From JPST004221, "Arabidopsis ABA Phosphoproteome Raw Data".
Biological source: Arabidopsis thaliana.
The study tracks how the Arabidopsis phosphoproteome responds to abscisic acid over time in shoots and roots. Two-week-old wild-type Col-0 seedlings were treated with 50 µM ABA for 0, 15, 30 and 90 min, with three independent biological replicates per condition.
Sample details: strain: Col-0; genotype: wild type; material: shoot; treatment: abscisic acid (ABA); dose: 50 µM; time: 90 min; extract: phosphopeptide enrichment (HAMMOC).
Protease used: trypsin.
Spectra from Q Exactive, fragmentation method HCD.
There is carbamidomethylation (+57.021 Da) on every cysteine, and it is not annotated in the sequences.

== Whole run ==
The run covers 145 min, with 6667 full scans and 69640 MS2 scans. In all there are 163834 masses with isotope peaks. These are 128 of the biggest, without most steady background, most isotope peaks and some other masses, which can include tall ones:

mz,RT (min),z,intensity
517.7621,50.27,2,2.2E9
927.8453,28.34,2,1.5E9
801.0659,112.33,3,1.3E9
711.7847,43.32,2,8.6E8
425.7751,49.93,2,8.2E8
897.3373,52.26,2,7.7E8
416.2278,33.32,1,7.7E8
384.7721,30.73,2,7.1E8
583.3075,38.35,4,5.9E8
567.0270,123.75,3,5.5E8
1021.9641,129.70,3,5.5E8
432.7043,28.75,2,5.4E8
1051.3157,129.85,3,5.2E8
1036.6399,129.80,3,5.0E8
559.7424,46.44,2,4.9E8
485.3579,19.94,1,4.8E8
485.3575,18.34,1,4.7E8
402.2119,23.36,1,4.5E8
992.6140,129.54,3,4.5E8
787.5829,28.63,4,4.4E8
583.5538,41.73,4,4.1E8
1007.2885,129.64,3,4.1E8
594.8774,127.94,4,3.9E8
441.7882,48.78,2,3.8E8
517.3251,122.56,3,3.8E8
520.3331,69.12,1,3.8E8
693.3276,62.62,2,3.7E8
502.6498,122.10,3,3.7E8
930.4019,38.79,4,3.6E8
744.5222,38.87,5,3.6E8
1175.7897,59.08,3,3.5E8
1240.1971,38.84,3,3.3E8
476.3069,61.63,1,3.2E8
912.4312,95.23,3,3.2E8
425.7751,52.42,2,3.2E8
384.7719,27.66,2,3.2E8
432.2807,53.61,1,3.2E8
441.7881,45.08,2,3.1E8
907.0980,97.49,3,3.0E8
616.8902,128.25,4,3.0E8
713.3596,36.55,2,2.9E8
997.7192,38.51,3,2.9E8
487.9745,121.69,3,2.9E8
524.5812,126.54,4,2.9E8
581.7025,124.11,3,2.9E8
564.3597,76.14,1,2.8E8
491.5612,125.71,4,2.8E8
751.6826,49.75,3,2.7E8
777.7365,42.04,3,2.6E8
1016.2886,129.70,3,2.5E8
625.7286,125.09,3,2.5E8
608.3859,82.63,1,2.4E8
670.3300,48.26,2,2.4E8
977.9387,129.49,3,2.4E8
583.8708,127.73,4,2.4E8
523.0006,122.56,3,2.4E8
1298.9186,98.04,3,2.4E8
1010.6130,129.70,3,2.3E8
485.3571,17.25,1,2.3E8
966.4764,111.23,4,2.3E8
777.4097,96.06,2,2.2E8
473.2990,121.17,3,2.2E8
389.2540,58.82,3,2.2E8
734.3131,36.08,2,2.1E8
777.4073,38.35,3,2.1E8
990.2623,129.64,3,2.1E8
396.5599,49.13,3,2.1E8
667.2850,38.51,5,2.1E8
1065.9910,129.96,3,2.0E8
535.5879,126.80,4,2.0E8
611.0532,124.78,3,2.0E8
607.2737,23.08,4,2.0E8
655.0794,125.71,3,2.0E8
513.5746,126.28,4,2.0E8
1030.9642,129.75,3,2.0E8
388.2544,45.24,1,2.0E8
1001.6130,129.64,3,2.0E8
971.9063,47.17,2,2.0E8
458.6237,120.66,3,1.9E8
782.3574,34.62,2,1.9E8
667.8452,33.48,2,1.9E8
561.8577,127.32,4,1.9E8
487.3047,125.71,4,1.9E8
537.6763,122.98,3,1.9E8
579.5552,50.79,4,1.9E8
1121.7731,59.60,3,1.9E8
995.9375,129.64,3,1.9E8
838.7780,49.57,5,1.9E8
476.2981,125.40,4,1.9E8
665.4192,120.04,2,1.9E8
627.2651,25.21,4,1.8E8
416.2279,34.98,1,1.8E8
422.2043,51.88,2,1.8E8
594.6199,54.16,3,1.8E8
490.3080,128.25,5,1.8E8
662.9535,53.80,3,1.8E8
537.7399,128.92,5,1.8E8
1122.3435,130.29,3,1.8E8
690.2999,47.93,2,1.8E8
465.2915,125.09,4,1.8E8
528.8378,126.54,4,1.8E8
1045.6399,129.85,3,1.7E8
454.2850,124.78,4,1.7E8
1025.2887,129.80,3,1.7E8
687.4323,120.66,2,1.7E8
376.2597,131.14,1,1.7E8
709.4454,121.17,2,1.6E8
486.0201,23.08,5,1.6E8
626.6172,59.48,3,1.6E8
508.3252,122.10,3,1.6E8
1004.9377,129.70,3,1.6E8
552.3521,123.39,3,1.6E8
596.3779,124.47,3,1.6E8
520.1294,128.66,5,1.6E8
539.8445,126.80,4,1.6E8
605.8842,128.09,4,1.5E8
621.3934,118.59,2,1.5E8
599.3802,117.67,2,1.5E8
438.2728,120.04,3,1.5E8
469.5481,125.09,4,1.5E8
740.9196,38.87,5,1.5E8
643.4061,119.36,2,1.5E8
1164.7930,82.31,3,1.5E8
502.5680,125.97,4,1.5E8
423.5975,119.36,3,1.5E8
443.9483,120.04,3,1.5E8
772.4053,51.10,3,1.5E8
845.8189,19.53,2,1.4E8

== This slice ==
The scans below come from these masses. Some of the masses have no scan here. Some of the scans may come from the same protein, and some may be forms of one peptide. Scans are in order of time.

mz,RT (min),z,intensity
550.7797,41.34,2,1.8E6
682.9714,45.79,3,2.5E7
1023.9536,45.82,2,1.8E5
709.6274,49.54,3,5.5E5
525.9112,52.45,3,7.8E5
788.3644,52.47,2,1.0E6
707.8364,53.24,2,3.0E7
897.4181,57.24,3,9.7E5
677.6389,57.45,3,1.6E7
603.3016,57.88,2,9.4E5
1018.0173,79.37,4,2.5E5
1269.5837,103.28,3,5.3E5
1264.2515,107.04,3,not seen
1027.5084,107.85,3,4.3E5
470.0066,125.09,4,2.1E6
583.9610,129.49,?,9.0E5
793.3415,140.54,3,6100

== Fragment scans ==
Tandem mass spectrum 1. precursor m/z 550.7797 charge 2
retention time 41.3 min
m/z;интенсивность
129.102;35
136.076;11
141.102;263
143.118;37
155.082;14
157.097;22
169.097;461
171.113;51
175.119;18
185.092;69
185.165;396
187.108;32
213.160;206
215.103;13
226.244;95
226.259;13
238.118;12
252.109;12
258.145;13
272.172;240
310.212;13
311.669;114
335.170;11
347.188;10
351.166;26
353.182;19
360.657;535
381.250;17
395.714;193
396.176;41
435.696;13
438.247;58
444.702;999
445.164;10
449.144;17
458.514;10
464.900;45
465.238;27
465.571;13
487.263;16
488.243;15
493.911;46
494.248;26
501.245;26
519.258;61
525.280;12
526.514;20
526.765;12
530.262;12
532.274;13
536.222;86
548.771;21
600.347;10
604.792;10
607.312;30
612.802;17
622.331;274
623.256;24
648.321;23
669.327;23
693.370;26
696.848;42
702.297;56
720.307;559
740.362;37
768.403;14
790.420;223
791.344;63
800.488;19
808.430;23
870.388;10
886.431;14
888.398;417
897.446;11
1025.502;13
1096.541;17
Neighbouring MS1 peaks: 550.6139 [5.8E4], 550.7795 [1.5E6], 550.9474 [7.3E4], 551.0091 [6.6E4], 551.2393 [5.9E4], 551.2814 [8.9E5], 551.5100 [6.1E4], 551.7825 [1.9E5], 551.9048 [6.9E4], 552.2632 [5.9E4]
Peak labels: 141.102 -> int(PA-CO), 157.097 -> int(PS-CO), 169.097 -> int(PA), 175.119 -> y(1), 185.092 -> int(PS), 185.165 -> a(2), 213.160 -> b(2), 272.172 -> y(2), 310.212 -> b(3), 311.669 -> y(6)-H3PO4++, 347.188 -> y(7)-H3PO4++, 353.182 -> int(PAPS), 360.657 -> y(6)++, 381.250 -> b(4), 395.714 -> y(8)-H3PO4++, 396.176 -> y(7)++, 435.696 -> y(8)-H2O++, 438.247 -> y(4)-H3PO4, 444.702 -> y(8)++, 449.144 -> int(PSPS(+79.97)), 501.245 -> y(9)++, 525.280 -> y(5)-H3PO4, 536.222 -> y(4), 622.331 -> y(6)-H3PO4, 623.256 -> y(5), 693.370 -> y(7)-H3PO4, 702.297 -> y(6)-H2O, 720.307 -> y(6), 790.420 -> y(8)-H3PO4, 791.344 -> y(7), 870.388 -> y(8)-H2O, 888.398 -> y(8)
Assignment: VIPAPSPS(+79.97)PR - secure

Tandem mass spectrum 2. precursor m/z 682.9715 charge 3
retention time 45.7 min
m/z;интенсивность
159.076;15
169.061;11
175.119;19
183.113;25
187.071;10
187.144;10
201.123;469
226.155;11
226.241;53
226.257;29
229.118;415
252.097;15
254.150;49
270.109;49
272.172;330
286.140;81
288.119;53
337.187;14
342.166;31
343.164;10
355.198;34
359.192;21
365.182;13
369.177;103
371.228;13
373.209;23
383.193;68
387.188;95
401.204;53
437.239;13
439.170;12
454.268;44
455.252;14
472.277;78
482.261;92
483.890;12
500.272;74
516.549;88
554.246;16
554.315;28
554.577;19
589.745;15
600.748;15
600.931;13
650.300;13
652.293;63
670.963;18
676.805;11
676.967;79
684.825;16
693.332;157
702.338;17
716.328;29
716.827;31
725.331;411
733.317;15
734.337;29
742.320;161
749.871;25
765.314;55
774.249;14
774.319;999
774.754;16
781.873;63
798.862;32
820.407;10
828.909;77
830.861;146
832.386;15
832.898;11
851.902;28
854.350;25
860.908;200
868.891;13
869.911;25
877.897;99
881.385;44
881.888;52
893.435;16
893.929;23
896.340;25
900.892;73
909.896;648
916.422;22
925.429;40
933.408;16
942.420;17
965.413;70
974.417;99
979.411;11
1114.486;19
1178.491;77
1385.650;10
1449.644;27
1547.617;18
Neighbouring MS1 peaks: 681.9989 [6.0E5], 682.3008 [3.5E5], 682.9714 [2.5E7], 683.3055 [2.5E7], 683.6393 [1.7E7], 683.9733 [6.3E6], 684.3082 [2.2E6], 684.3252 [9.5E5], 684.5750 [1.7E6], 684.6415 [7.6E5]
Peak labels: 159.076 -> int(GT), 169.061 -> int(EG-H2O), 175.119 -> y(1), 187.071 -> int(EG), 201.123 -> a(2), 229.118 -> b(2), 270.109 -> int(EGT-H2O), 272.172 -> y(2), 286.140 -> b(3), 288.119 -> int(EGT), 359.192 -> a(4), 369.177 -> b(4)-H2O, 387.188 -> b(4), 401.204 -> int(EGTL), 439.170 -> y(3), 472.277 -> a(5), 482.261 -> b(5)-H2O, 500.272 -> b(5), 554.315 -> y(5)-H3PO4, 600.748 -> y(10)++, 652.293 -> y(5), 676.805 -> y(12)-H3PO4++, 676.967 -> precursor-H2O+++, 725.331 -> y(13)-H3PO4++, 742.320 -> y(13)-CH4SO++, 765.314 -> y(13)-H2O++, 774.319 -> y(13)++, 781.873 -> y(14)-H3PO4++, 798.862 -> y(14)-CH4SO++, 830.861 -> y(14)++, 854.350 -> y(7), 860.908 -> y(16)-H3PO4++, 877.897 -> y(16)-CH4SO++, 881.385 -> y(15)++, 881.888 -> y(15)++ isotope, 900.892 -> y(16)-H2O++, 909.896 -> y(16)++, 925.429 -> y(17)-H3PO4++, 942.420 -> y(17)-CH4SO++, 965.413 -> y(17)-H2O++, 974.417 -> y(17)++, 1449.644 -> y(13)-H3PO4
Assignment: VEGTLPSYM(+15.99)QASDGRS(+79.97)PR - secure

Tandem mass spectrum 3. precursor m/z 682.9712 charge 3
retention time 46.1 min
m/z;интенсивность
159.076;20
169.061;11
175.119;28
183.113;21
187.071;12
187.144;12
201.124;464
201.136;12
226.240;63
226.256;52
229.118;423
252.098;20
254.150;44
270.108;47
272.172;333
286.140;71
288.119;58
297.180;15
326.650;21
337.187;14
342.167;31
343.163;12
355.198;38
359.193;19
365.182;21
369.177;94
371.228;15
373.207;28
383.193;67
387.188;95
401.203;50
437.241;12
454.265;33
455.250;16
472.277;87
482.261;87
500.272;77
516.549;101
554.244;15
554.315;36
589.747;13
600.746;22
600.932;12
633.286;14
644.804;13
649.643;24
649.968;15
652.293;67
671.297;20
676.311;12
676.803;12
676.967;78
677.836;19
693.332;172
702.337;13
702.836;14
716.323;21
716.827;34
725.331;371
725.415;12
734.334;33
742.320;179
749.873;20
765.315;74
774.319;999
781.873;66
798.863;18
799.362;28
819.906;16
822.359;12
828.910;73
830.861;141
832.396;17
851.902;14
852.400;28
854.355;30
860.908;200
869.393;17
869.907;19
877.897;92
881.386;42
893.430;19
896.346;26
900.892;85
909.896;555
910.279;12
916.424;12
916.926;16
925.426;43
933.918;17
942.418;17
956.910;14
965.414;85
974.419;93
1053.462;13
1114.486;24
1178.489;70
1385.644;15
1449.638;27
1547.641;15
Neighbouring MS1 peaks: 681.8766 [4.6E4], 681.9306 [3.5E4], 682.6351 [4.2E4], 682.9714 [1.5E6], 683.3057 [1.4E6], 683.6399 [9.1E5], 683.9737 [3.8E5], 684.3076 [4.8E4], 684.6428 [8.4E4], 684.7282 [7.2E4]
Same precursor as scan 2 and at about the same time. Recurring here: scan 2's y(5), y(7), y(10)++, y(13)++, y(14)++, y(15)++, y(16)++ and y(17)++.
Peak labels: 159.076 -> int(GT), 169.061 -> int(EG-H2O), 175.119 -> y(1), 187.071 -> int(EG), 201.124 -> a(2), 229.118 -> b(2), 270.108 -> int(EGT-H2O), 272.172 -> y(2), 286.140 -> b(3), 288.119 -> int(EGT), 326.650 -> y(5)++, 359.193 -> a(4), 369.177 -> b(4)-H2O, 387.188 -> b(4), 401.203 -> int(EGTL), 472.277 -> a(5), 482.261 -> b(5)-H2O, 500.272 -> b(5), 554.315 -> y(5)-H3PO4, 600.746 -> y(10)++, 633.286 -> y(11)-H3PO4++, 652.293 -> y(5), 676.803 -> y(12)-H3PO4++, 676.967 -> precursor-H2O+++, 725.331 -> y(13)-H3PO4++, 742.320 -> y(13)-CH4SO++, 765.315 -> y(13)-H2O++, 774.319 -> y(13)++, 781.873 -> y(14)-H3PO4++, 798.863 -> y(14)-CH4SO++, 799.362 -> y(14)-CH4SO++ isotope, 830.861 -> y(14)++, 832.396 -> y(15)-H3PO4++, 854.355 -> y(7), 860.908 -> y(16)-H3PO4++, 877.897 -> y(16)-CH4SO++, 881.386 -> y(15)++, 900.892 -> y(16)-H2O++, 909.896 -> y(16)++, 925.426 -> y(17)-H3PO4++, 942.418 -> y(17)-CH4SO++, 965.414 -> y(17)-H2O++, 974.419 -> y(17)++, 1547.641 -> y(13)
Assignment: VEGTLPSYM(+15.99)QASDGRS(+79.97)PR - secure

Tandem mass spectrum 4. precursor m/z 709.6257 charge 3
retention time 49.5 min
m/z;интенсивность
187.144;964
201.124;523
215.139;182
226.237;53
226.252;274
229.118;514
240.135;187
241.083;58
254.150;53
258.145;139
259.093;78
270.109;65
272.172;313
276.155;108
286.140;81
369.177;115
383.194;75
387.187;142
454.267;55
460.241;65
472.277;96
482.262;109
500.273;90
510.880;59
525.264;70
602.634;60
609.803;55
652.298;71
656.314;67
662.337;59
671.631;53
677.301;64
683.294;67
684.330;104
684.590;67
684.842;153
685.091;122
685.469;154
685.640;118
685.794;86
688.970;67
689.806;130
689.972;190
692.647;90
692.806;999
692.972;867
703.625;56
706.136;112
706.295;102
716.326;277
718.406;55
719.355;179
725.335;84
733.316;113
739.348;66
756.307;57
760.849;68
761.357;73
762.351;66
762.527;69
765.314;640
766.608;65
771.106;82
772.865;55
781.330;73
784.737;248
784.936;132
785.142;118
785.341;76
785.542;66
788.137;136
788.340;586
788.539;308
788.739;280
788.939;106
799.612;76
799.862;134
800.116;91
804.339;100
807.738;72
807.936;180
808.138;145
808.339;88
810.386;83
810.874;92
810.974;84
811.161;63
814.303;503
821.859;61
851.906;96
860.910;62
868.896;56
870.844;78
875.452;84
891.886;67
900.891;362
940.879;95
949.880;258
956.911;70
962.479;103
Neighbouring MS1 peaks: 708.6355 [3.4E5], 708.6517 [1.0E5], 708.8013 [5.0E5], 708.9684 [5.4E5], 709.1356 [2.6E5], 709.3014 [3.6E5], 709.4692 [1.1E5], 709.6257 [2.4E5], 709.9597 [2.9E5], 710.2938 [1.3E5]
Compared with scan 2, the neutral mass is about 79.96 Da heavier. Shared peaks include that scan's b(2), b(3), b(4), b(5), y(2) and y(5). Shifted by that mass, divided by the ion's charge: scan 2's y(13)++ to 814.303, y(14)++ to 870.844, y(16)++ to 949.880.
Peak labels: 201.124 -> a(2), 229.118 -> b(2), 258.145 -> a(3), 272.172 -> y(2), 286.140 -> b(3), 369.177 -> b(4)-H2O, 387.187 -> b(4), 472.277 -> a(5), 482.262 -> b(5)-H2O, 500.273 -> b(5), 652.298 -> y(5), 703.625 -> precursor-H2O+++, 765.314 -> y(13)-H3PO4++, 814.303 -> y(13)++, 821.859 -> y(14)-H3PO4++, 870.844 -> y(14)++, 900.891 -> y(16)-H3PO4++, 940.879 -> y(16)-H2O++, 949.880 -> y(16)++
Assignment: VEGTLPSYM(+15.99)QAS(+79.97)DGRS(+79.97)PR - uncertain or VEGTLPS(+79.97)YM(+15.99)QASDGRS(+79.97)PR - outside chance or VEGTLPSY(+79.97)M(+15.99)QASDGRS(+79.97)PR - outside chance

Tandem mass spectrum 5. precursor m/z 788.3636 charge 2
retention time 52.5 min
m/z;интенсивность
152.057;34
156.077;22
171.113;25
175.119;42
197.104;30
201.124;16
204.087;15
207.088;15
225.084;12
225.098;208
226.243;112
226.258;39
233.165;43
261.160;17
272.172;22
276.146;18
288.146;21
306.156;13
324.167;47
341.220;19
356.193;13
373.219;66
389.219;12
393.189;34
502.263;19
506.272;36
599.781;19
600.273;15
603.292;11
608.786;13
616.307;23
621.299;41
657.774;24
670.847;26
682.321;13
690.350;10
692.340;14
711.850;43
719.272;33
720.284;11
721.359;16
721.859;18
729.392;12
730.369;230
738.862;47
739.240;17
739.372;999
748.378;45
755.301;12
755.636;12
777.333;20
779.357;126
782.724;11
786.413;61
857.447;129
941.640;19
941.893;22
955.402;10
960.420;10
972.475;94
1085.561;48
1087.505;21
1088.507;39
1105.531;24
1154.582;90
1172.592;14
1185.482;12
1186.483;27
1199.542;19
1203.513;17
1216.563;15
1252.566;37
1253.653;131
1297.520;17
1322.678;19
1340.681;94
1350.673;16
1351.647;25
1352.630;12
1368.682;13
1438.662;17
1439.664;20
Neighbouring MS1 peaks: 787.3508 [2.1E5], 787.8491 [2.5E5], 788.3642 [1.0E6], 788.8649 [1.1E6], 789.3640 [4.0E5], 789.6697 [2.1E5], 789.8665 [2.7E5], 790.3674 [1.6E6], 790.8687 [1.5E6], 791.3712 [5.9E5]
Peak labels: 171.113 -> int(GL), 175.119 -> y(1), 197.104 -> a(2), 207.088 -> b(2)-H2O, 225.098 -> b(2), 306.156 -> b(3)-H2O, 324.167 -> b(3), 356.193 -> y(3)-NH3, 373.219 -> y(3), 393.189 -> b(4)-H3PO4, 502.263 -> y(4), 506.272 -> b(5)-H3PO4, 616.307 -> y(5), 621.299 -> b(6)-H3PO4, 670.847 -> y(13)-H3PO4++, 692.340 -> b(7)-H3PO4, 719.272 -> b(6), 729.392 -> y(6), 739.372 -> precursor-H3PO4++, 779.357 -> precursor-H2O++, 786.413 -> y(7), 857.447 -> y(8), 960.420 -> b(9), 972.475 -> y(9), 1085.561 -> y(10), 1105.531 -> b(11)-H3PO4, 1154.582 -> y(11)-H3PO4, 1186.483 -> b(11)-NH3, 1203.513 -> b(11), 1252.566 -> y(11), 1253.653 -> y(12)-H3PO4, 1340.681 -> y(13)-H3PO4, 1438.662 -> y(13), 1439.664 -> y(13) isotope
Assignment: HSVS(+79.97)LDAGLNEPTR - secure

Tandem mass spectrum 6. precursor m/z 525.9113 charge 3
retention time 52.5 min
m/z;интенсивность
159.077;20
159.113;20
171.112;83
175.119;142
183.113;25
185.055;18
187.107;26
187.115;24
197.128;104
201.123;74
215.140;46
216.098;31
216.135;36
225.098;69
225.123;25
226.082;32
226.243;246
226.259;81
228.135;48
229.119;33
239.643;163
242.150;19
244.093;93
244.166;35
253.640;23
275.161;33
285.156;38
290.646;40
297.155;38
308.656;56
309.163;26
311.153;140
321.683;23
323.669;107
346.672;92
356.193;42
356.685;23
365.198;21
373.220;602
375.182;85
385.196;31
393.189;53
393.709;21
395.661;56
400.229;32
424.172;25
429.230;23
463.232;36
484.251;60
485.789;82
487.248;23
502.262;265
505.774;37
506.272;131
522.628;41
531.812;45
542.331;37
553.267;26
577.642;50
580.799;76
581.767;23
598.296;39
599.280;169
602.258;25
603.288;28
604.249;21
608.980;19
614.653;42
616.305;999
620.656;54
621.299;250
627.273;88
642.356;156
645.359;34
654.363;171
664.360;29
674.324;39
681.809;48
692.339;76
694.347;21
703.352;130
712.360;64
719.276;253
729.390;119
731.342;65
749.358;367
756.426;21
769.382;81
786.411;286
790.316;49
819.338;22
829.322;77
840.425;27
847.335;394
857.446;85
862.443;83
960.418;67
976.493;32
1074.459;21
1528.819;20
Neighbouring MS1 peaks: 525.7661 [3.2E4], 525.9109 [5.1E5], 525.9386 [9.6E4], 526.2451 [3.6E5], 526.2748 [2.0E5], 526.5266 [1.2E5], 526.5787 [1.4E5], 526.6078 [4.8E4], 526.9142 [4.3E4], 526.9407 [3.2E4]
Same neutral mass as scan 5, at another charge and at about the same time. Recurring here: scan 5's b(9), y(1), y(3), y(4), y(5), y(6), y(7) and y(8).
Peak labels: 159.113 -> int(SV-CO), 171.112 -> int(GL), 175.119 -> y(1), 187.107 -> int(SV), 187.115 -> y(3)++, 201.123 -> int(LD-CO), 216.098 -> int(NE-CO), 225.098 -> b(2), 226.082 -> int(NE-H2O), 228.135 -> int(LN), 229.119 -> int(LD), 242.150 -> int(AGL), 244.093 -> int(NE), 253.640 -> b(5)-H3PO4++, 285.156 -> int(GLN), 308.656 -> y(5)++, 311.153 -> b(6)-H3PO4++, 346.672 -> b(7)-H3PO4++, 356.193 -> y(3)-NH3, 356.685 -> y(6)-NH3++, 365.198 -> y(6)++, 373.220 -> y(3), 375.182 -> b(8)-H3PO4++, 385.196 -> y(7)-NH3++, 393.189 -> b(4)-H3PO4, 393.709 -> y(7)++, 395.661 -> b(7)++, 424.172 -> b(8)++, 429.230 -> y(8)++, 484.251 -> y(4)-H2O, 502.262 -> y(4), 506.272 -> b(5)-H3PO4, 553.267 -> b(11)-H3PO4++, 598.296 -> y(5)-H2O, 599.280 -> y(5)-NH3, 602.258 -> b(11)++, 604.249 -> b(5), 616.305 -> y(5), 621.299 -> b(6)-H3PO4, 692.339 -> b(7)-H3PO4, 712.360 -> y(6)-NH3, 719.276 -> b(6), 729.390 -> y(6), 749.358 -> b(8)-H3PO4, 769.382 -> y(7)-NH3, 786.411 -> y(7), 790.316 -> b(7), 819.338 -> a(8), 829.322 -> b(8)-H2O, 840.425 -> y(8)-NH3, 847.335 -> b(8), 857.446 -> y(8), 862.443 -> b(9)-H3PO4, 960.418 -> b(9), 976.493 -> b(10)-H3PO4, 1074.459 -> b(10)
Assignment: HSVS(+79.97)LDAGLNEPTR - probable or HS(+79.97)VSLDAGLNEPTR - outside chance

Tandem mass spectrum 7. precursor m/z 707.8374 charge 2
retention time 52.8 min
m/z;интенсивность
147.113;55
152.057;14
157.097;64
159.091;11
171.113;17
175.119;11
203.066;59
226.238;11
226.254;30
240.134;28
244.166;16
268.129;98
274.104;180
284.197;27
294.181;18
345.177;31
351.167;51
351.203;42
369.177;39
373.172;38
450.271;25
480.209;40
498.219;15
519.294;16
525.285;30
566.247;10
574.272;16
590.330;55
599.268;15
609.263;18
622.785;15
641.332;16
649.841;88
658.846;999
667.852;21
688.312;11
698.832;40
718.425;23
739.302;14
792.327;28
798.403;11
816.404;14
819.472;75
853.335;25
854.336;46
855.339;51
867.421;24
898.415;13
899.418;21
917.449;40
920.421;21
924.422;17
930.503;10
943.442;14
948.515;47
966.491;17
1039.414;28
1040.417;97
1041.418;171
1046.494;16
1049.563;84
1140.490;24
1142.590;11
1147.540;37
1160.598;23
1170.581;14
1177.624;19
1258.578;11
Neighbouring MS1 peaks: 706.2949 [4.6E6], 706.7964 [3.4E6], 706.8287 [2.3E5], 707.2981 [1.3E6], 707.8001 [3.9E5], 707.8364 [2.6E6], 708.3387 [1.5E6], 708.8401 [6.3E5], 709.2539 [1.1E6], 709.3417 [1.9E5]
Peak labels: 171.113 -> b(2), 175.119 -> y(1), 284.197 -> b(3), 566.247 -> y(9)++, 622.785 -> y(10)++, 658.846 -> precursor-H3PO4++, 698.832 -> precursor-H2O++, 792.327 -> y(7)-H3PO4, 920.421 -> y(8)-H3PO4, 1142.590 -> b(11)-H3PO4
Assignment: AVIIKS(+79.97)FDDGNR - favoured

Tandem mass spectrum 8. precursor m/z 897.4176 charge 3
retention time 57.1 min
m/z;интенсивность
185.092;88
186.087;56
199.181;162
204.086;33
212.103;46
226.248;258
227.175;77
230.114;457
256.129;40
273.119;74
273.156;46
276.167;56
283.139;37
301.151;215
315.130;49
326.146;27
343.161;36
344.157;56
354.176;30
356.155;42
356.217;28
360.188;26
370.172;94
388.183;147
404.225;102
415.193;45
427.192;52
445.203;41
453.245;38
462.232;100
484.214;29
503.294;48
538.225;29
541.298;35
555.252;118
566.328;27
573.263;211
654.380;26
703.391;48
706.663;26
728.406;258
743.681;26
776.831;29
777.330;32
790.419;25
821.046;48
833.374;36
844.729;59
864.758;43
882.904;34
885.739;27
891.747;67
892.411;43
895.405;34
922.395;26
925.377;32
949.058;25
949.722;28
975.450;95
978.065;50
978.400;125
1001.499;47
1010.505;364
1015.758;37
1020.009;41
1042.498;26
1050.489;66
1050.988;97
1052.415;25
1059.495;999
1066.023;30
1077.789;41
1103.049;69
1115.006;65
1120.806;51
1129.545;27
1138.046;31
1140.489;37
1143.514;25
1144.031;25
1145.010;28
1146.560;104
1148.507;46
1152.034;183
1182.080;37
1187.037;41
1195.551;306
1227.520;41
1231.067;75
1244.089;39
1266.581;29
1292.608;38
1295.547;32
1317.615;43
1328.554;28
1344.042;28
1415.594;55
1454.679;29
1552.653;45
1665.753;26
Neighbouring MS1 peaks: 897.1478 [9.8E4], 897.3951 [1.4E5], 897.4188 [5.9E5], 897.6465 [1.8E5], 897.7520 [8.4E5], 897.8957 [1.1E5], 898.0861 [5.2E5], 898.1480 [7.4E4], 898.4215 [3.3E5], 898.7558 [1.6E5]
Peak labels: 186.087 -> int(GQ), 212.103 -> b(3)-H2O, 230.114 -> b(3), 273.119 -> int(SGQ), 273.156 -> a(4), 276.167 -> y(2), 283.139 -> b(4)-H2O, 301.151 -> b(4), 326.146 -> int(HST), 344.157 -> int(ASGQ), 354.176 -> int(GQPA), 360.188 -> a(5), 370.172 -> b(5)-H2O, 388.183 -> b(5), 404.225 -> y(3), 427.192 -> b(6)-H2O, 445.203 -> b(6), 453.245 -> int(PQVQ), 503.294 -> y(4), 555.252 -> b(7)-H2O, 566.328 -> int(PAGQVL), 573.263 -> b(7), 728.406 -> y(6), 776.831 -> y(14)++, 777.330 -> y(14)++ isotope, 821.046 -> y(24)+++, 833.374 -> y(15)++, 844.729 -> y(25)+++, 864.758 -> precursor-H3PO4+++, 882.904 -> y(16)++, 891.747 -> precursor-NH3+++, 895.405 -> y(7), 975.450 -> y(18)++, 1010.505 -> y(20)-H3PO4++, 1050.489 -> y(20)-H2O++, 1050.988 -> y(20)-NH3++, 1059.495 -> y(20)++, 1103.049 -> y(22)-H3PO4++, 1115.006 -> y(21)-NH3++, 1129.545 -> y(11)-H3PO4, 1140.489 -> y(10), 1143.514 -> y(22)-NH3++, 1146.560 -> y(23)-H3PO4++, 1152.034 -> y(22)++, 1182.080 -> y(24)-H3PO4++, 1187.037 -> y(23)-NH3++, 1195.551 -> y(23)++, 1227.520 -> y(11), 1231.067 -> y(24)++, 1266.581 -> y(25)++, 1317.615 -> y(13)-H3PO4, 1415.594 -> y(13), 1454.679 -> y(14)-H3PO4, 1552.653 -> y(14), 1665.753 -> y(15)
Assignment: SAAASGQPAGQVLHSTSGGMS(+79.97)PQVQTR - secure

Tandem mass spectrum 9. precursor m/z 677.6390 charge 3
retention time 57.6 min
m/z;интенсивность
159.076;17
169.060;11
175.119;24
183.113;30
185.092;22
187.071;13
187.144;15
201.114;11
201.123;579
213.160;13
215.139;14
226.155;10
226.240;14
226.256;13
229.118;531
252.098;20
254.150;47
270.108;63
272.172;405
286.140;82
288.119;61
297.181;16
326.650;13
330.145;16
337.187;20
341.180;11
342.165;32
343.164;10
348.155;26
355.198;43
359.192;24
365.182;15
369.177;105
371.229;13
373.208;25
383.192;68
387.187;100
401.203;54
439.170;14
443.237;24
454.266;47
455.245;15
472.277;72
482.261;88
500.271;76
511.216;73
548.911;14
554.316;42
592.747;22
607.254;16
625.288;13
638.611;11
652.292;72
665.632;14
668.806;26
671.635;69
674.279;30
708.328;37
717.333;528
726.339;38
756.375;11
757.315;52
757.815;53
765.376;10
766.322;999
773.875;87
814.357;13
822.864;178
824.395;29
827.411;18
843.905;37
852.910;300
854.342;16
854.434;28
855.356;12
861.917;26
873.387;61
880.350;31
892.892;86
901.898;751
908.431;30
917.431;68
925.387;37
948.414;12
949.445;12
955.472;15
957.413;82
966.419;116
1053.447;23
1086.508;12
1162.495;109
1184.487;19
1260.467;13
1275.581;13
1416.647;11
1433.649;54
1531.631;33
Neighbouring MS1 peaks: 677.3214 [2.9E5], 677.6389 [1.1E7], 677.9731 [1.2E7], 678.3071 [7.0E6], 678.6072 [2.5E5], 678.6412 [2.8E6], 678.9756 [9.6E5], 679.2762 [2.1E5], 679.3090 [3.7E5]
Compared with scan 3, the neutral mass is about 16.00 Da lighter. The peaks in common include that scan's b(2), b(3), b(4), b(5), y(1), y(2), y(5) and y(5)++. Shifted by that mass, divided by the ion's charge: that scan's y(10)++ to 592.747, y(13) to 1531.631, y(13)++ to 766.322, y(14)++ to 822.864, y(15)++ to 873.387.
Peak labels: 159.076 -> int(GT), 169.060 -> int(EG-H2O), 175.119 -> y(1), 185.092 -> int(PS), 187.071 -> int(EG), 187.144 -> int(TL-CO), 201.123 -> a(2), 215.139 -> int(TL), 229.118 -> b(2), 270.108 -> int(EGT-H2O), 272.172 -> y(2), 286.140 -> b(3), 288.119 -> int(EGT), 326.650 -> y(5)++, 330.145 -> int(PSY-H2O), 348.155 -> int(PSY), 359.192 -> a(4), 369.177 -> b(4)-H2O, 387.187 -> b(4), 401.203 -> int(EGTL), 439.170 -> y(3), 472.277 -> a(5), 482.261 -> b(5)-H2O, 500.271 -> b(5), 554.316 -> y(5)-H3PO4, 592.747 -> y(10)++, 607.254 -> int(PSYMQ), 625.288 -> y(11)-H3PO4++, 652.292 -> y(5), 668.806 -> y(12)-H3PO4++, 671.635 -> precursor-H2O+++, 674.279 -> y(11)++, 717.333 -> y(13)-H3PO4++, 756.375 -> y(7)-H3PO4, 757.315 -> y(13)-H2O++, 757.815 -> y(13)-NH3++, 766.322 -> y(13)++, 773.875 -> y(14)-H3PO4++, 814.357 -> y(14)-NH3++, 822.864 -> y(14)++, 824.395 -> y(15)-H3PO4++, 827.411 -> y(8)-H3PO4, 852.910 -> y(16)-H3PO4++, 873.387 -> y(15)++, 892.892 -> y(16)-H2O++, 901.898 -> y(16)++, 917.431 -> y(17)-H3PO4++, 925.387 -> y(8), 955.472 -> y(9)-H3PO4, 957.413 -> y(17)-H2O++, 966.419 -> y(17)++, 1053.447 -> y(9), 1086.508 -> y(10)-H3PO4, 1184.487 -> y(10), 1433.649 -> y(13)-H3PO4, 1531.631 -> y(13)
Assignment: VEGTLPSYMQASDGRS(+79.97)PR - secure

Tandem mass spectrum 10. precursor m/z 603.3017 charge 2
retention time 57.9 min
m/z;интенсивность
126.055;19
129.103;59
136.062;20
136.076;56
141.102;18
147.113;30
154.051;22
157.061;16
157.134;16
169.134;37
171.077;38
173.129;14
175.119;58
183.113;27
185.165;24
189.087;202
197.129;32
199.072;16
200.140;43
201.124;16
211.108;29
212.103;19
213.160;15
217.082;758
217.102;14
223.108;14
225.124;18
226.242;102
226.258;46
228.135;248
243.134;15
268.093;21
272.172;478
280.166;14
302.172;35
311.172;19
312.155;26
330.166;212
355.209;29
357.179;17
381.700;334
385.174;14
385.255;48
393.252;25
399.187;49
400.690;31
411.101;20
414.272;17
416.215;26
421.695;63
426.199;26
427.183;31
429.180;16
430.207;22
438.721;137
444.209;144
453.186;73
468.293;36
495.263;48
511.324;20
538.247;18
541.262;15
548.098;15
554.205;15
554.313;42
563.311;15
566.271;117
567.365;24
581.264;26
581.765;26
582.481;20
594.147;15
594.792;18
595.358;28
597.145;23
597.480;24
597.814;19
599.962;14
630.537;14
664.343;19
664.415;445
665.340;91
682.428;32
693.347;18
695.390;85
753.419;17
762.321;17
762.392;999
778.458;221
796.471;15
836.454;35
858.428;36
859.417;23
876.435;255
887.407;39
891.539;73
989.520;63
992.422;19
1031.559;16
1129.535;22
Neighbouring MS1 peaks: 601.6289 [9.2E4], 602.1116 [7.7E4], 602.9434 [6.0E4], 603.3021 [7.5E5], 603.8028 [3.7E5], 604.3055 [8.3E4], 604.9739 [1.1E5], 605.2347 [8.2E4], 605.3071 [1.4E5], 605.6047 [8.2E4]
Peak labels: 169.134 -> int(PV-CO), 175.119 -> y(1), 185.165 -> int(VL-CO), 189.087 -> a(2), 197.129 -> int(PV), 199.072 -> b(2)-H2O, 200.140 -> int(IN-CO), 212.103 -> int(NP), 213.160 -> int(VL), 217.082 -> b(2), 225.124 -> int(EI-H2O), 228.135 -> int(IN), 243.134 -> int(EI), 272.172 -> y(2), 302.172 -> a(3), 311.172 -> int(NPV), 312.155 -> b(3)-H2O, 330.166 -> b(3), 355.209 -> y(3)-H3PO4, 357.179 -> int(EIN), 381.700 -> y(6)++, 416.215 -> a(4), 426.199 -> b(4)-H2O, 427.183 -> b(4)-NH3, 430.207 -> y(7)-NH3++, 438.721 -> y(7)++, 444.209 -> b(4), 453.186 -> y(3), 468.293 -> y(4)-H3PO4, 495.263 -> y(8)++, 541.262 -> b(5), 554.313 -> precursor-H3PO4++, 566.271 -> y(4), 567.365 -> y(5)-H3PO4, 594.792 -> precursor-NH3++, 664.415 -> y(6)-H3PO4, 665.340 -> y(5), 753.419 -> b(7), 762.392 -> y(6), 778.458 -> y(7)-H3PO4, 836.454 -> b(8)-H3PO4, 858.428 -> y(7)-H2O, 876.435 -> y(7), 891.539 -> y(8)-H3PO4, 989.520 -> y(8)
Assignment: SEINPVLT(+79.97)PR - secure

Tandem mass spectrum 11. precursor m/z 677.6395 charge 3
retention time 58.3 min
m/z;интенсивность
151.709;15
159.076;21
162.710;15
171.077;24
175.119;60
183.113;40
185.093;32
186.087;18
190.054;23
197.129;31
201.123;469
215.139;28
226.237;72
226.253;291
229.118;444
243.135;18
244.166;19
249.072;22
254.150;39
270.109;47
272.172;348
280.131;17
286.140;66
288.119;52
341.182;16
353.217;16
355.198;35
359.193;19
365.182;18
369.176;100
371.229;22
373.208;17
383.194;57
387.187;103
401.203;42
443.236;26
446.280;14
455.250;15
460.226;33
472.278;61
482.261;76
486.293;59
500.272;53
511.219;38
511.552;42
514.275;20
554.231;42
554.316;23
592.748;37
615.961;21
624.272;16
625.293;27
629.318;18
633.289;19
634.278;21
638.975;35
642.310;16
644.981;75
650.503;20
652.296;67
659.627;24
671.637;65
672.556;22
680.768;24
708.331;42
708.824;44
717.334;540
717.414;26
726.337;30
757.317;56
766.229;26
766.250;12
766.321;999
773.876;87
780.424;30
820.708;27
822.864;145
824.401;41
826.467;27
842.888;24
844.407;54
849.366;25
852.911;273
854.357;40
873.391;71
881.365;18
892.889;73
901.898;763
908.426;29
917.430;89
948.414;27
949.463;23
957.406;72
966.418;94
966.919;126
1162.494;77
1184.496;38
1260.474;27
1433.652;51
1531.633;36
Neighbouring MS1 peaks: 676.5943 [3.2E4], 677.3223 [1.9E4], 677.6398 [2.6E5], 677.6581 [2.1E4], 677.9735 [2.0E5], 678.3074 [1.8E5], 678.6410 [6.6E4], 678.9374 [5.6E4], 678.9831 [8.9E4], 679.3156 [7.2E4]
The same precursor as scan 9. Shared peaks include scan 9's y(10), y(10)++, y(13), y(13)++, y(14)++, y(15)++, y(16)++ and y(17)++.
Peak labels: 159.076 -> int(GT), 175.119 -> y(1), 185.093 -> int(PS), 197.129 -> int(TL-H2O), 201.123 -> a(2), 215.139 -> int(TL), 229.118 -> b(2), 270.109 -> int(EGT-H2O), 272.172 -> y(2), 286.140 -> b(3), 288.119 -> int(EGT), 359.193 -> a(4), 369.176 -> b(4)-H2O, 387.187 -> b(4), 401.203 -> int(EGTL), 472.278 -> a(5), 482.261 -> b(5)-H2O, 500.272 -> b(5), 554.316 -> y(5)-H3PO4, 592.748 -> y(10)++, 625.293 -> y(11)-H3PO4++, 634.278 -> y(5)-H2O, 644.981 -> precursor-H3PO4+++, 652.296 -> y(5), 671.637 -> precursor-H2O+++, 717.334 -> y(13)-H3PO4++, 757.317 -> y(13)-H2O++, 766.321 -> y(13)++, 773.876 -> y(14)-H3PO4++, 822.864 -> y(14)++, 824.401 -> y(15)-H3PO4++, 852.911 -> y(16)-H3PO4++, 854.357 -> y(7), 873.391 -> y(15)++, 892.889 -> y(16)-H2O++, 901.898 -> y(16)++, 917.430 -> y(17)-H3PO4++, 966.418 -> y(17)++, 966.919 -> y(17)++ isotope, 1184.496 -> y(10), 1433.652 -> y(13)-H3PO4, 1531.633 -> y(13)
Assignment: VEGTLPSYMQASDGRS(+79.97)PR - secure

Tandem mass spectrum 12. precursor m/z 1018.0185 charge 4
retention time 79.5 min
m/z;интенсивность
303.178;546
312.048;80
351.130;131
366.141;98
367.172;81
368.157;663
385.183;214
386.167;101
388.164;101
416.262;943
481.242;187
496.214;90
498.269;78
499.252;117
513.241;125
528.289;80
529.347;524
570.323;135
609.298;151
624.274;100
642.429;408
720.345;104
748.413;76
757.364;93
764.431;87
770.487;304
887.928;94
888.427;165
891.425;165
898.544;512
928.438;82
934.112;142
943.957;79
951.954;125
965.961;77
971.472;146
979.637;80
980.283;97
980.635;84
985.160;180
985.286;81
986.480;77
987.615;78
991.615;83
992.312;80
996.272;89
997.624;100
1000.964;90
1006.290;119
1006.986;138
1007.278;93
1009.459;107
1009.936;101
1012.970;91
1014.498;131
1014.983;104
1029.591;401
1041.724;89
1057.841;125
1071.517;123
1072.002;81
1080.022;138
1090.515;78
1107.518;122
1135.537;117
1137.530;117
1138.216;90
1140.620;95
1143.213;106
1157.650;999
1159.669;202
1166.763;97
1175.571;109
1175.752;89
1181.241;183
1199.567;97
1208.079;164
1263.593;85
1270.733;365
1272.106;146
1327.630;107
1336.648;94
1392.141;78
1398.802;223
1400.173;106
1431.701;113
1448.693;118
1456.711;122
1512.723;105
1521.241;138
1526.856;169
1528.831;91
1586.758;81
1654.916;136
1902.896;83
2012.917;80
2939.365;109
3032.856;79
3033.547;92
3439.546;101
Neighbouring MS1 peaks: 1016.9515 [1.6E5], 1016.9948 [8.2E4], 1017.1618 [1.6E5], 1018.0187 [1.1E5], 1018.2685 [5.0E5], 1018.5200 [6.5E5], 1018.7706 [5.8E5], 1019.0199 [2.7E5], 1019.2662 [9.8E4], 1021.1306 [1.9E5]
Peak labels: 303.178 -> y(2), 368.157 -> b(3)-H2O, 385.183 -> int(QQQ), 386.167 -> b(3), 388.164 -> int(QMQ), 416.262 -> y(3), 481.242 -> b(4)-H2O, 498.269 -> int(QQLQ), 499.252 -> b(4), 513.241 -> int(QQQQ), 529.347 -> y(4), 609.298 -> b(5)-H2O, 642.429 -> y(5), 770.487 -> y(6), 887.928 -> b(15)++, 888.427 -> b(15)++ isotope, 898.544 -> y(7), 951.954 -> b(16)++, 1006.986 -> b(17)-H2O++, 1029.591 -> y(8), 1071.517 -> b(18)-NH3++, 1080.022 -> b(18)++, 1107.518 -> b(9), 1135.537 -> b(19)-NH3++, 1140.620 -> y(9)-NH3, 1157.650 -> y(9), 1199.567 -> b(20)-NH3++, 1208.079 -> b(20)++, 1263.593 -> b(21)-NH3++, 1270.733 -> y(10), 1272.106 -> b(21)++, 1327.630 -> b(22)-NH3++, 1398.802 -> y(11), 1400.173 -> b(23)++, 1431.701 -> b(12), 1456.711 -> b(24)++, 1526.856 -> y(12), 1654.916 -> y(13), 1902.896 -> b(16)
Assignment: EQQLQQSQHPQVSQQQQQQQQQQIQMQQLLLQR - secure

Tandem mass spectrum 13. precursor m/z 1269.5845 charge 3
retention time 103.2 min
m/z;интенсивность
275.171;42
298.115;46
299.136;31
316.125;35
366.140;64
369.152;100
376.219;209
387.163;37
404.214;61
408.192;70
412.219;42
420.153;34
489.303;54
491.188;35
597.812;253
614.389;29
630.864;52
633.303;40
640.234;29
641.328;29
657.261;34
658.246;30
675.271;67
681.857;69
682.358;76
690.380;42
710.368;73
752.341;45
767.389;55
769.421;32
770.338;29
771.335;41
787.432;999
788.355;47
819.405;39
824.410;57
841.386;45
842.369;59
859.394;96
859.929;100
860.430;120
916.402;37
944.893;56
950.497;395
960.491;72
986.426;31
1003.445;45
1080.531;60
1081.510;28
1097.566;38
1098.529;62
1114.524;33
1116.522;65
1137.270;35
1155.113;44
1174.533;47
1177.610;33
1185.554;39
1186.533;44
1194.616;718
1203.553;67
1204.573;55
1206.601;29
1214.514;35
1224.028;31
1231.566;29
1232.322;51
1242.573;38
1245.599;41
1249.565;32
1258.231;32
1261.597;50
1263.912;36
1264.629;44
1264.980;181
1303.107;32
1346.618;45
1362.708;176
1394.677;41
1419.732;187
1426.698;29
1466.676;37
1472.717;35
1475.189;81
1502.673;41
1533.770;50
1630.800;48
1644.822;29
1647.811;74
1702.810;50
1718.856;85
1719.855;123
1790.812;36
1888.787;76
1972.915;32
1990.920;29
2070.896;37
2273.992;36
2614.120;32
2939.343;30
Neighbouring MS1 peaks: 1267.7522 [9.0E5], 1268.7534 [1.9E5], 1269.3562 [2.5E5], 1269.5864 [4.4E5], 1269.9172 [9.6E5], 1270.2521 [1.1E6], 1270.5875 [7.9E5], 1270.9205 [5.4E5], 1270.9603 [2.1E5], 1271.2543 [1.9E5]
Peak labels: 275.171 -> y(2), 298.115 -> b(3)-H2O, 299.136 -> int(PSN), 316.125 -> b(3), 369.152 -> b(4)-H2O, 376.219 -> y(3), 387.163 -> b(4), 408.192 -> int(PFY), 412.219 -> int(PSNI), 489.303 -> y(4), 597.812 -> y(10)++, 641.328 -> int(PSNITQ), 657.261 -> b(8)-H2O, 658.246 -> b(8)-NH3, 675.271 -> b(8), 681.857 -> y(12)++, 682.358 -> y(12)++ isotope, 690.380 -> y(6), 710.368 -> y(13)++, 767.389 -> y(14)++, 769.421 -> y(7)-H2O, 770.338 -> b(9)-H2O, 771.335 -> b(9)-NH3, 787.432 -> y(7), 788.355 -> b(9), 824.410 -> y(15)++, 841.386 -> b(10)-H2O, 842.369 -> b(10)-NH3, 859.394 -> b(10), 859.929 -> y(16)++, 860.430 -> y(16)++ isotope, 950.497 -> y(8), 986.426 -> b(12)-NH3, 1003.445 -> b(12), 1080.531 -> y(9)-NH3, 1097.566 -> y(9), 1098.529 -> b(13)-H2O, 1116.522 -> b(13), 1185.554 -> b(14)-H2O, 1186.533 -> b(14)-NH3, 1194.616 -> y(10), 1203.553 -> b(14), 1231.566 -> y(37)+++, 1242.573 -> b(15)-H2O, 1263.912 -> precursor-NH3+++, 1362.708 -> y(12), 1419.732 -> y(13), 1533.770 -> y(14), 1630.800 -> y(15)-NH3, 1647.811 -> y(15), 1718.856 -> y(16), 1719.855 -> y(16) isotope, 1790.812 -> b(20)-H3PO4, 1888.787 -> b(20), 1990.920 -> b(22)-H3PO4, 2070.896 -> b(22)-H2O, 2273.992 -> b(24)
Assignment: NNSAGSGSLAGSLSGSM(+15.99)S(+79.97)NLSIANNGPAPFYPSNITQK - uncertain or NNSAGSGSLAGSLSGS(+79.97)M(+15.99)SNLSIANNGPAPFYPSNITQK - outside chance

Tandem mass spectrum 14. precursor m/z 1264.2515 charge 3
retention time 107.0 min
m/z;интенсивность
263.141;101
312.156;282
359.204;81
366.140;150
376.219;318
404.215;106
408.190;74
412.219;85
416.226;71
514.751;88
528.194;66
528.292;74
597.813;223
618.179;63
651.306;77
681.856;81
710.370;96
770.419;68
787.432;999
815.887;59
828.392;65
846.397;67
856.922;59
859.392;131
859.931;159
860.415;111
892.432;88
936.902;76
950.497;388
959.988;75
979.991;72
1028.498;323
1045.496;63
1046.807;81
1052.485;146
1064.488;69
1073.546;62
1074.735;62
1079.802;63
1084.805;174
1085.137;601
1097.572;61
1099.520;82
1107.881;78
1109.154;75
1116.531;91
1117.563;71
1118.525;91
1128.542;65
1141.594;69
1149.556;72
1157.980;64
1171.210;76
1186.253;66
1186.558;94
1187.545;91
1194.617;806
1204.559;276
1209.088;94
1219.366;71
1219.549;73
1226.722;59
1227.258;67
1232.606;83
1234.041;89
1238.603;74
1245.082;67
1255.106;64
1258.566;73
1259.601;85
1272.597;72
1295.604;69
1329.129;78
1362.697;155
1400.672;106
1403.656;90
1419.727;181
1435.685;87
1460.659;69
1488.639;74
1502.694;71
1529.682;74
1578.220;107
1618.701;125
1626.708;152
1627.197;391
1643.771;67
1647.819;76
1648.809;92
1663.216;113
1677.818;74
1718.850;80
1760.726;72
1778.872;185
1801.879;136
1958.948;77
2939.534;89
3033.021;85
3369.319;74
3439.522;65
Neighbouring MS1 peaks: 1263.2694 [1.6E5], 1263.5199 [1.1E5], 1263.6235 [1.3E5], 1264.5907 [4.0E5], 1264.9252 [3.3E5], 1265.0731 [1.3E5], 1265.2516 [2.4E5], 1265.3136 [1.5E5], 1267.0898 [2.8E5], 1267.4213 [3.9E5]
Peak labels: 376.219 -> y(3), 408.190 -> int(PFY), 412.219 -> int(PSNI), 597.813 -> y(10)++, 681.856 -> y(12)++, 710.370 -> y(13)++, 787.432 -> y(7), 859.392 -> b(10), 859.931 -> y(16)++, 950.497 -> y(8), 959.988 -> y(18)++, 1073.546 -> y(20)++, 1097.572 -> y(9), 1116.531 -> b(13), 1194.617 -> y(10), 1258.566 -> precursor-NH3+++, 1362.697 -> y(12), 1419.727 -> y(13), 1647.819 -> y(15), 1648.809 -> y(15) isotope, 1718.850 -> y(16)
Assignment: NNSAGSGSLAGSLS(+79.97)GSMSNLSIANNGPAPFYPSNITQK - uncertain or NNSAGSGSLAGSLSGS(+79.97)MSNLSIANNGPAPFYPSNITQK - outside chance or NNSAGSGSLAGSLSGSMS(+79.97)NLSIANNGPAPFYPSNITQK - outside chance

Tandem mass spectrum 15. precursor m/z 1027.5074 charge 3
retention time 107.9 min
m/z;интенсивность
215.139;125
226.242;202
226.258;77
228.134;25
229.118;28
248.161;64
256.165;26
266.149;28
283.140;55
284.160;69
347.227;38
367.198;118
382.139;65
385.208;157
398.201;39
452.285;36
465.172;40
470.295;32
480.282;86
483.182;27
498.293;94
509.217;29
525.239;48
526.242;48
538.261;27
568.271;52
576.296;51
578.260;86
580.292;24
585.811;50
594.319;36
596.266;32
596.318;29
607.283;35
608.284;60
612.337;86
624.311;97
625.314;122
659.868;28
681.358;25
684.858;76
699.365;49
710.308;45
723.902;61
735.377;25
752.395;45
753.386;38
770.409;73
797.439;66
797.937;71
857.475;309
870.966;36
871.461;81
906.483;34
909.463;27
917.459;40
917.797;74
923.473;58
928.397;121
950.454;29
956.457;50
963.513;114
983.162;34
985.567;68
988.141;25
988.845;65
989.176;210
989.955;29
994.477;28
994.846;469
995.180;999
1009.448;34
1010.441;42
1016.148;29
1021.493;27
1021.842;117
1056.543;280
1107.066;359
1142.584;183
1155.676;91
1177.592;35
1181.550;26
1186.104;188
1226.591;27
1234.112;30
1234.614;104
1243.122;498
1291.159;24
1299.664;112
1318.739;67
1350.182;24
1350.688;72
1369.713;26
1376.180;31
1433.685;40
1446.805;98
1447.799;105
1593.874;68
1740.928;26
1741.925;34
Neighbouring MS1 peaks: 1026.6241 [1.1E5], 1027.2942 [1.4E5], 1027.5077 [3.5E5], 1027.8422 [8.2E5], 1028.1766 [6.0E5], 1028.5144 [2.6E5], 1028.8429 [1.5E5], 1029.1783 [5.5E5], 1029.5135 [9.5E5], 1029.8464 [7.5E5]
Peak labels: 215.139 -> b(2), 228.134 -> int(IN), 248.161 -> y(2), 284.160 -> b(3)-H3PO4, 347.227 -> y(3), 382.139 -> b(3), 385.208 -> b(4)-H3PO4, 465.172 -> b(4)-H2O, 483.182 -> b(4), 498.293 -> b(5)-H3PO4, 568.271 -> a(5), 576.296 -> y(5), 578.260 -> b(5)-H2O, 596.266 -> b(5), 612.337 -> b(6)-H3PO4, 659.868 -> y(12)++, 699.365 -> b(7)-H3PO4, 710.308 -> b(6), 723.902 -> y(14)++, 770.409 -> b(8)-H3PO4, 797.439 -> y(15)++, 797.937 -> y(15)++ isotope, 857.475 -> y(8), 870.966 -> y(16)++, 871.461 -> b(9)-H3PO4, 906.483 -> y(17)++, 963.513 -> y(18)++, 985.567 -> y(9), 994.846 -> precursor-H3PO4+++, 995.180 -> precursor-H3PO4+++ isotope, 1021.493 -> precursor-H2O+++, 1021.842 -> precursor-NH3+++, 1056.543 -> y(20)++, 1107.066 -> y(21)++, 1142.584 -> y(22)++, 1155.676 -> y(11), 1177.592 -> y(23)-NH3++, 1186.104 -> y(23)++, 1234.112 -> y(24)-H2O++, 1234.614 -> y(24)-NH3++, 1243.122 -> y(24)++, 1291.159 -> y(25)-NH3++, 1299.664 -> y(25)++, 1318.739 -> y(12), 1350.182 -> y(26)++, 1350.688 -> y(26)++ isotope, 1433.685 -> y(27)++, 1446.805 -> y(14), 1447.799 -> y(14) isotope, 1593.874 -> y(15), 1740.928 -> y(16), 1741.925 -> y(16) isotope
Assignment: TLS(+79.97)TINSATGENAFFGAYGLKPAINDVTK - probable

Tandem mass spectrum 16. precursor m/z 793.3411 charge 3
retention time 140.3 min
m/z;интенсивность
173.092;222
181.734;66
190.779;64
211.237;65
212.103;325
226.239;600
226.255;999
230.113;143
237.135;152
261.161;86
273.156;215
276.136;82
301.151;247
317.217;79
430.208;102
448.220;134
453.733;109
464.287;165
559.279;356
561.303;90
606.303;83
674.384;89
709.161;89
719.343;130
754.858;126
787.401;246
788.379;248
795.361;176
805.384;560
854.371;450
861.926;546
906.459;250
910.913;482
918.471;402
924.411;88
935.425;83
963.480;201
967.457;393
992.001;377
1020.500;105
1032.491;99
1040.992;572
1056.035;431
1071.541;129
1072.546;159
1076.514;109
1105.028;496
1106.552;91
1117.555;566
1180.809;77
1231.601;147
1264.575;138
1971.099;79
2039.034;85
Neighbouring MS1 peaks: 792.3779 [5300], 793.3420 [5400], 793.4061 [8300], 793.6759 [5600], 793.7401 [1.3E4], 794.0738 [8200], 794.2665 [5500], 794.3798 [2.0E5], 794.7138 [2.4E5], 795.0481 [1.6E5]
Peak labels: -
Assignment: no confident match

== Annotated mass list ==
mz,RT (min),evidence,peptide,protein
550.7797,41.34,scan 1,VIPAPSPS(+79.97)PR,CCR4-2 (or a close relative)
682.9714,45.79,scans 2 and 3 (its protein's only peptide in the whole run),VEGTLPSYM(+15.99)QASDGRS(+79.97)PR,SIF3 (rests on one peptide)
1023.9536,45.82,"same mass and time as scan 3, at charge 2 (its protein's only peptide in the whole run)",VEGTLPSYM(+15.99)QASDGRS(+79.97)PR,SIF3 (rests on one peptide)
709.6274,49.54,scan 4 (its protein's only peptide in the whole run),VEGTLPSYM(+15.99)QAS(+79.97)DGRS(+79.97)PR (site uncertain),SIF3 (rests on one peptide)
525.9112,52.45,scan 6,HSVS(+79.97)LDAGLNEPTR (site uncertain),Uncharacterized protein At5g67350 (Q84W69)
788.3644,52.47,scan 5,HSVS(+79.97)LDAGLNEPTR,Uncharacterized protein At5g67350 (Q84W69)
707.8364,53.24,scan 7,AVIIKS(+79.97)FDDGNR (uncertain),"RPL27C, if the peptide is right"
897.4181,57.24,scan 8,SAAASGQPAGQVLHSTSGGMS(+79.97)PQVQTR,LUG
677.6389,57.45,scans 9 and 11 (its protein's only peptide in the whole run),VEGTLPSYMQASDGRS(+79.97)PR,SIF3 (rests on one peptide)
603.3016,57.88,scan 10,SEINPVLT(+79.97)PR,LUG
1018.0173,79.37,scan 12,EQQLQQSQHPQVSQQQQQQQQQQIQMQQLLLQR,LUG
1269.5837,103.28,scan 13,NNSAGSGSLAGSLSGSM(+15.99)S(+79.97)NLSIANNGPAPFYPSNITQK (site uncertain),CCR4-2
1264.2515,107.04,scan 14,NNSAGSGSLAGSLS(+79.97)GSMSNLSIANNGPAPFYPSNITQK (site uncertain),CCR4-2
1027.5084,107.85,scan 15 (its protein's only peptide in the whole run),TLS(+79.97)TINSATGENAFFGAYGLKPAINDVTK,Uncharacterized protein (A0A178W6H9) (rests on one peptide)
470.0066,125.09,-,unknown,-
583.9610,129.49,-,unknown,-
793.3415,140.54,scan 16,unknown,-

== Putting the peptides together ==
- Scans 1, 13 and 14: 2 peptides of Carbon catabolite repressor protein 4 homolog 2 (CCR4-2, Q9M2F8). These scans cover residues 127-164 and 216-225 of its 603 residues. 1 of the peptides could also come from a close relative.
- Scans 8, 10 and 12: 3 peptides of Transcriptional corepressor LEUNIG (LUG, Q9FUY2). These scans cover residues 88-120, 262-288 and 301-310 of its 931 residues.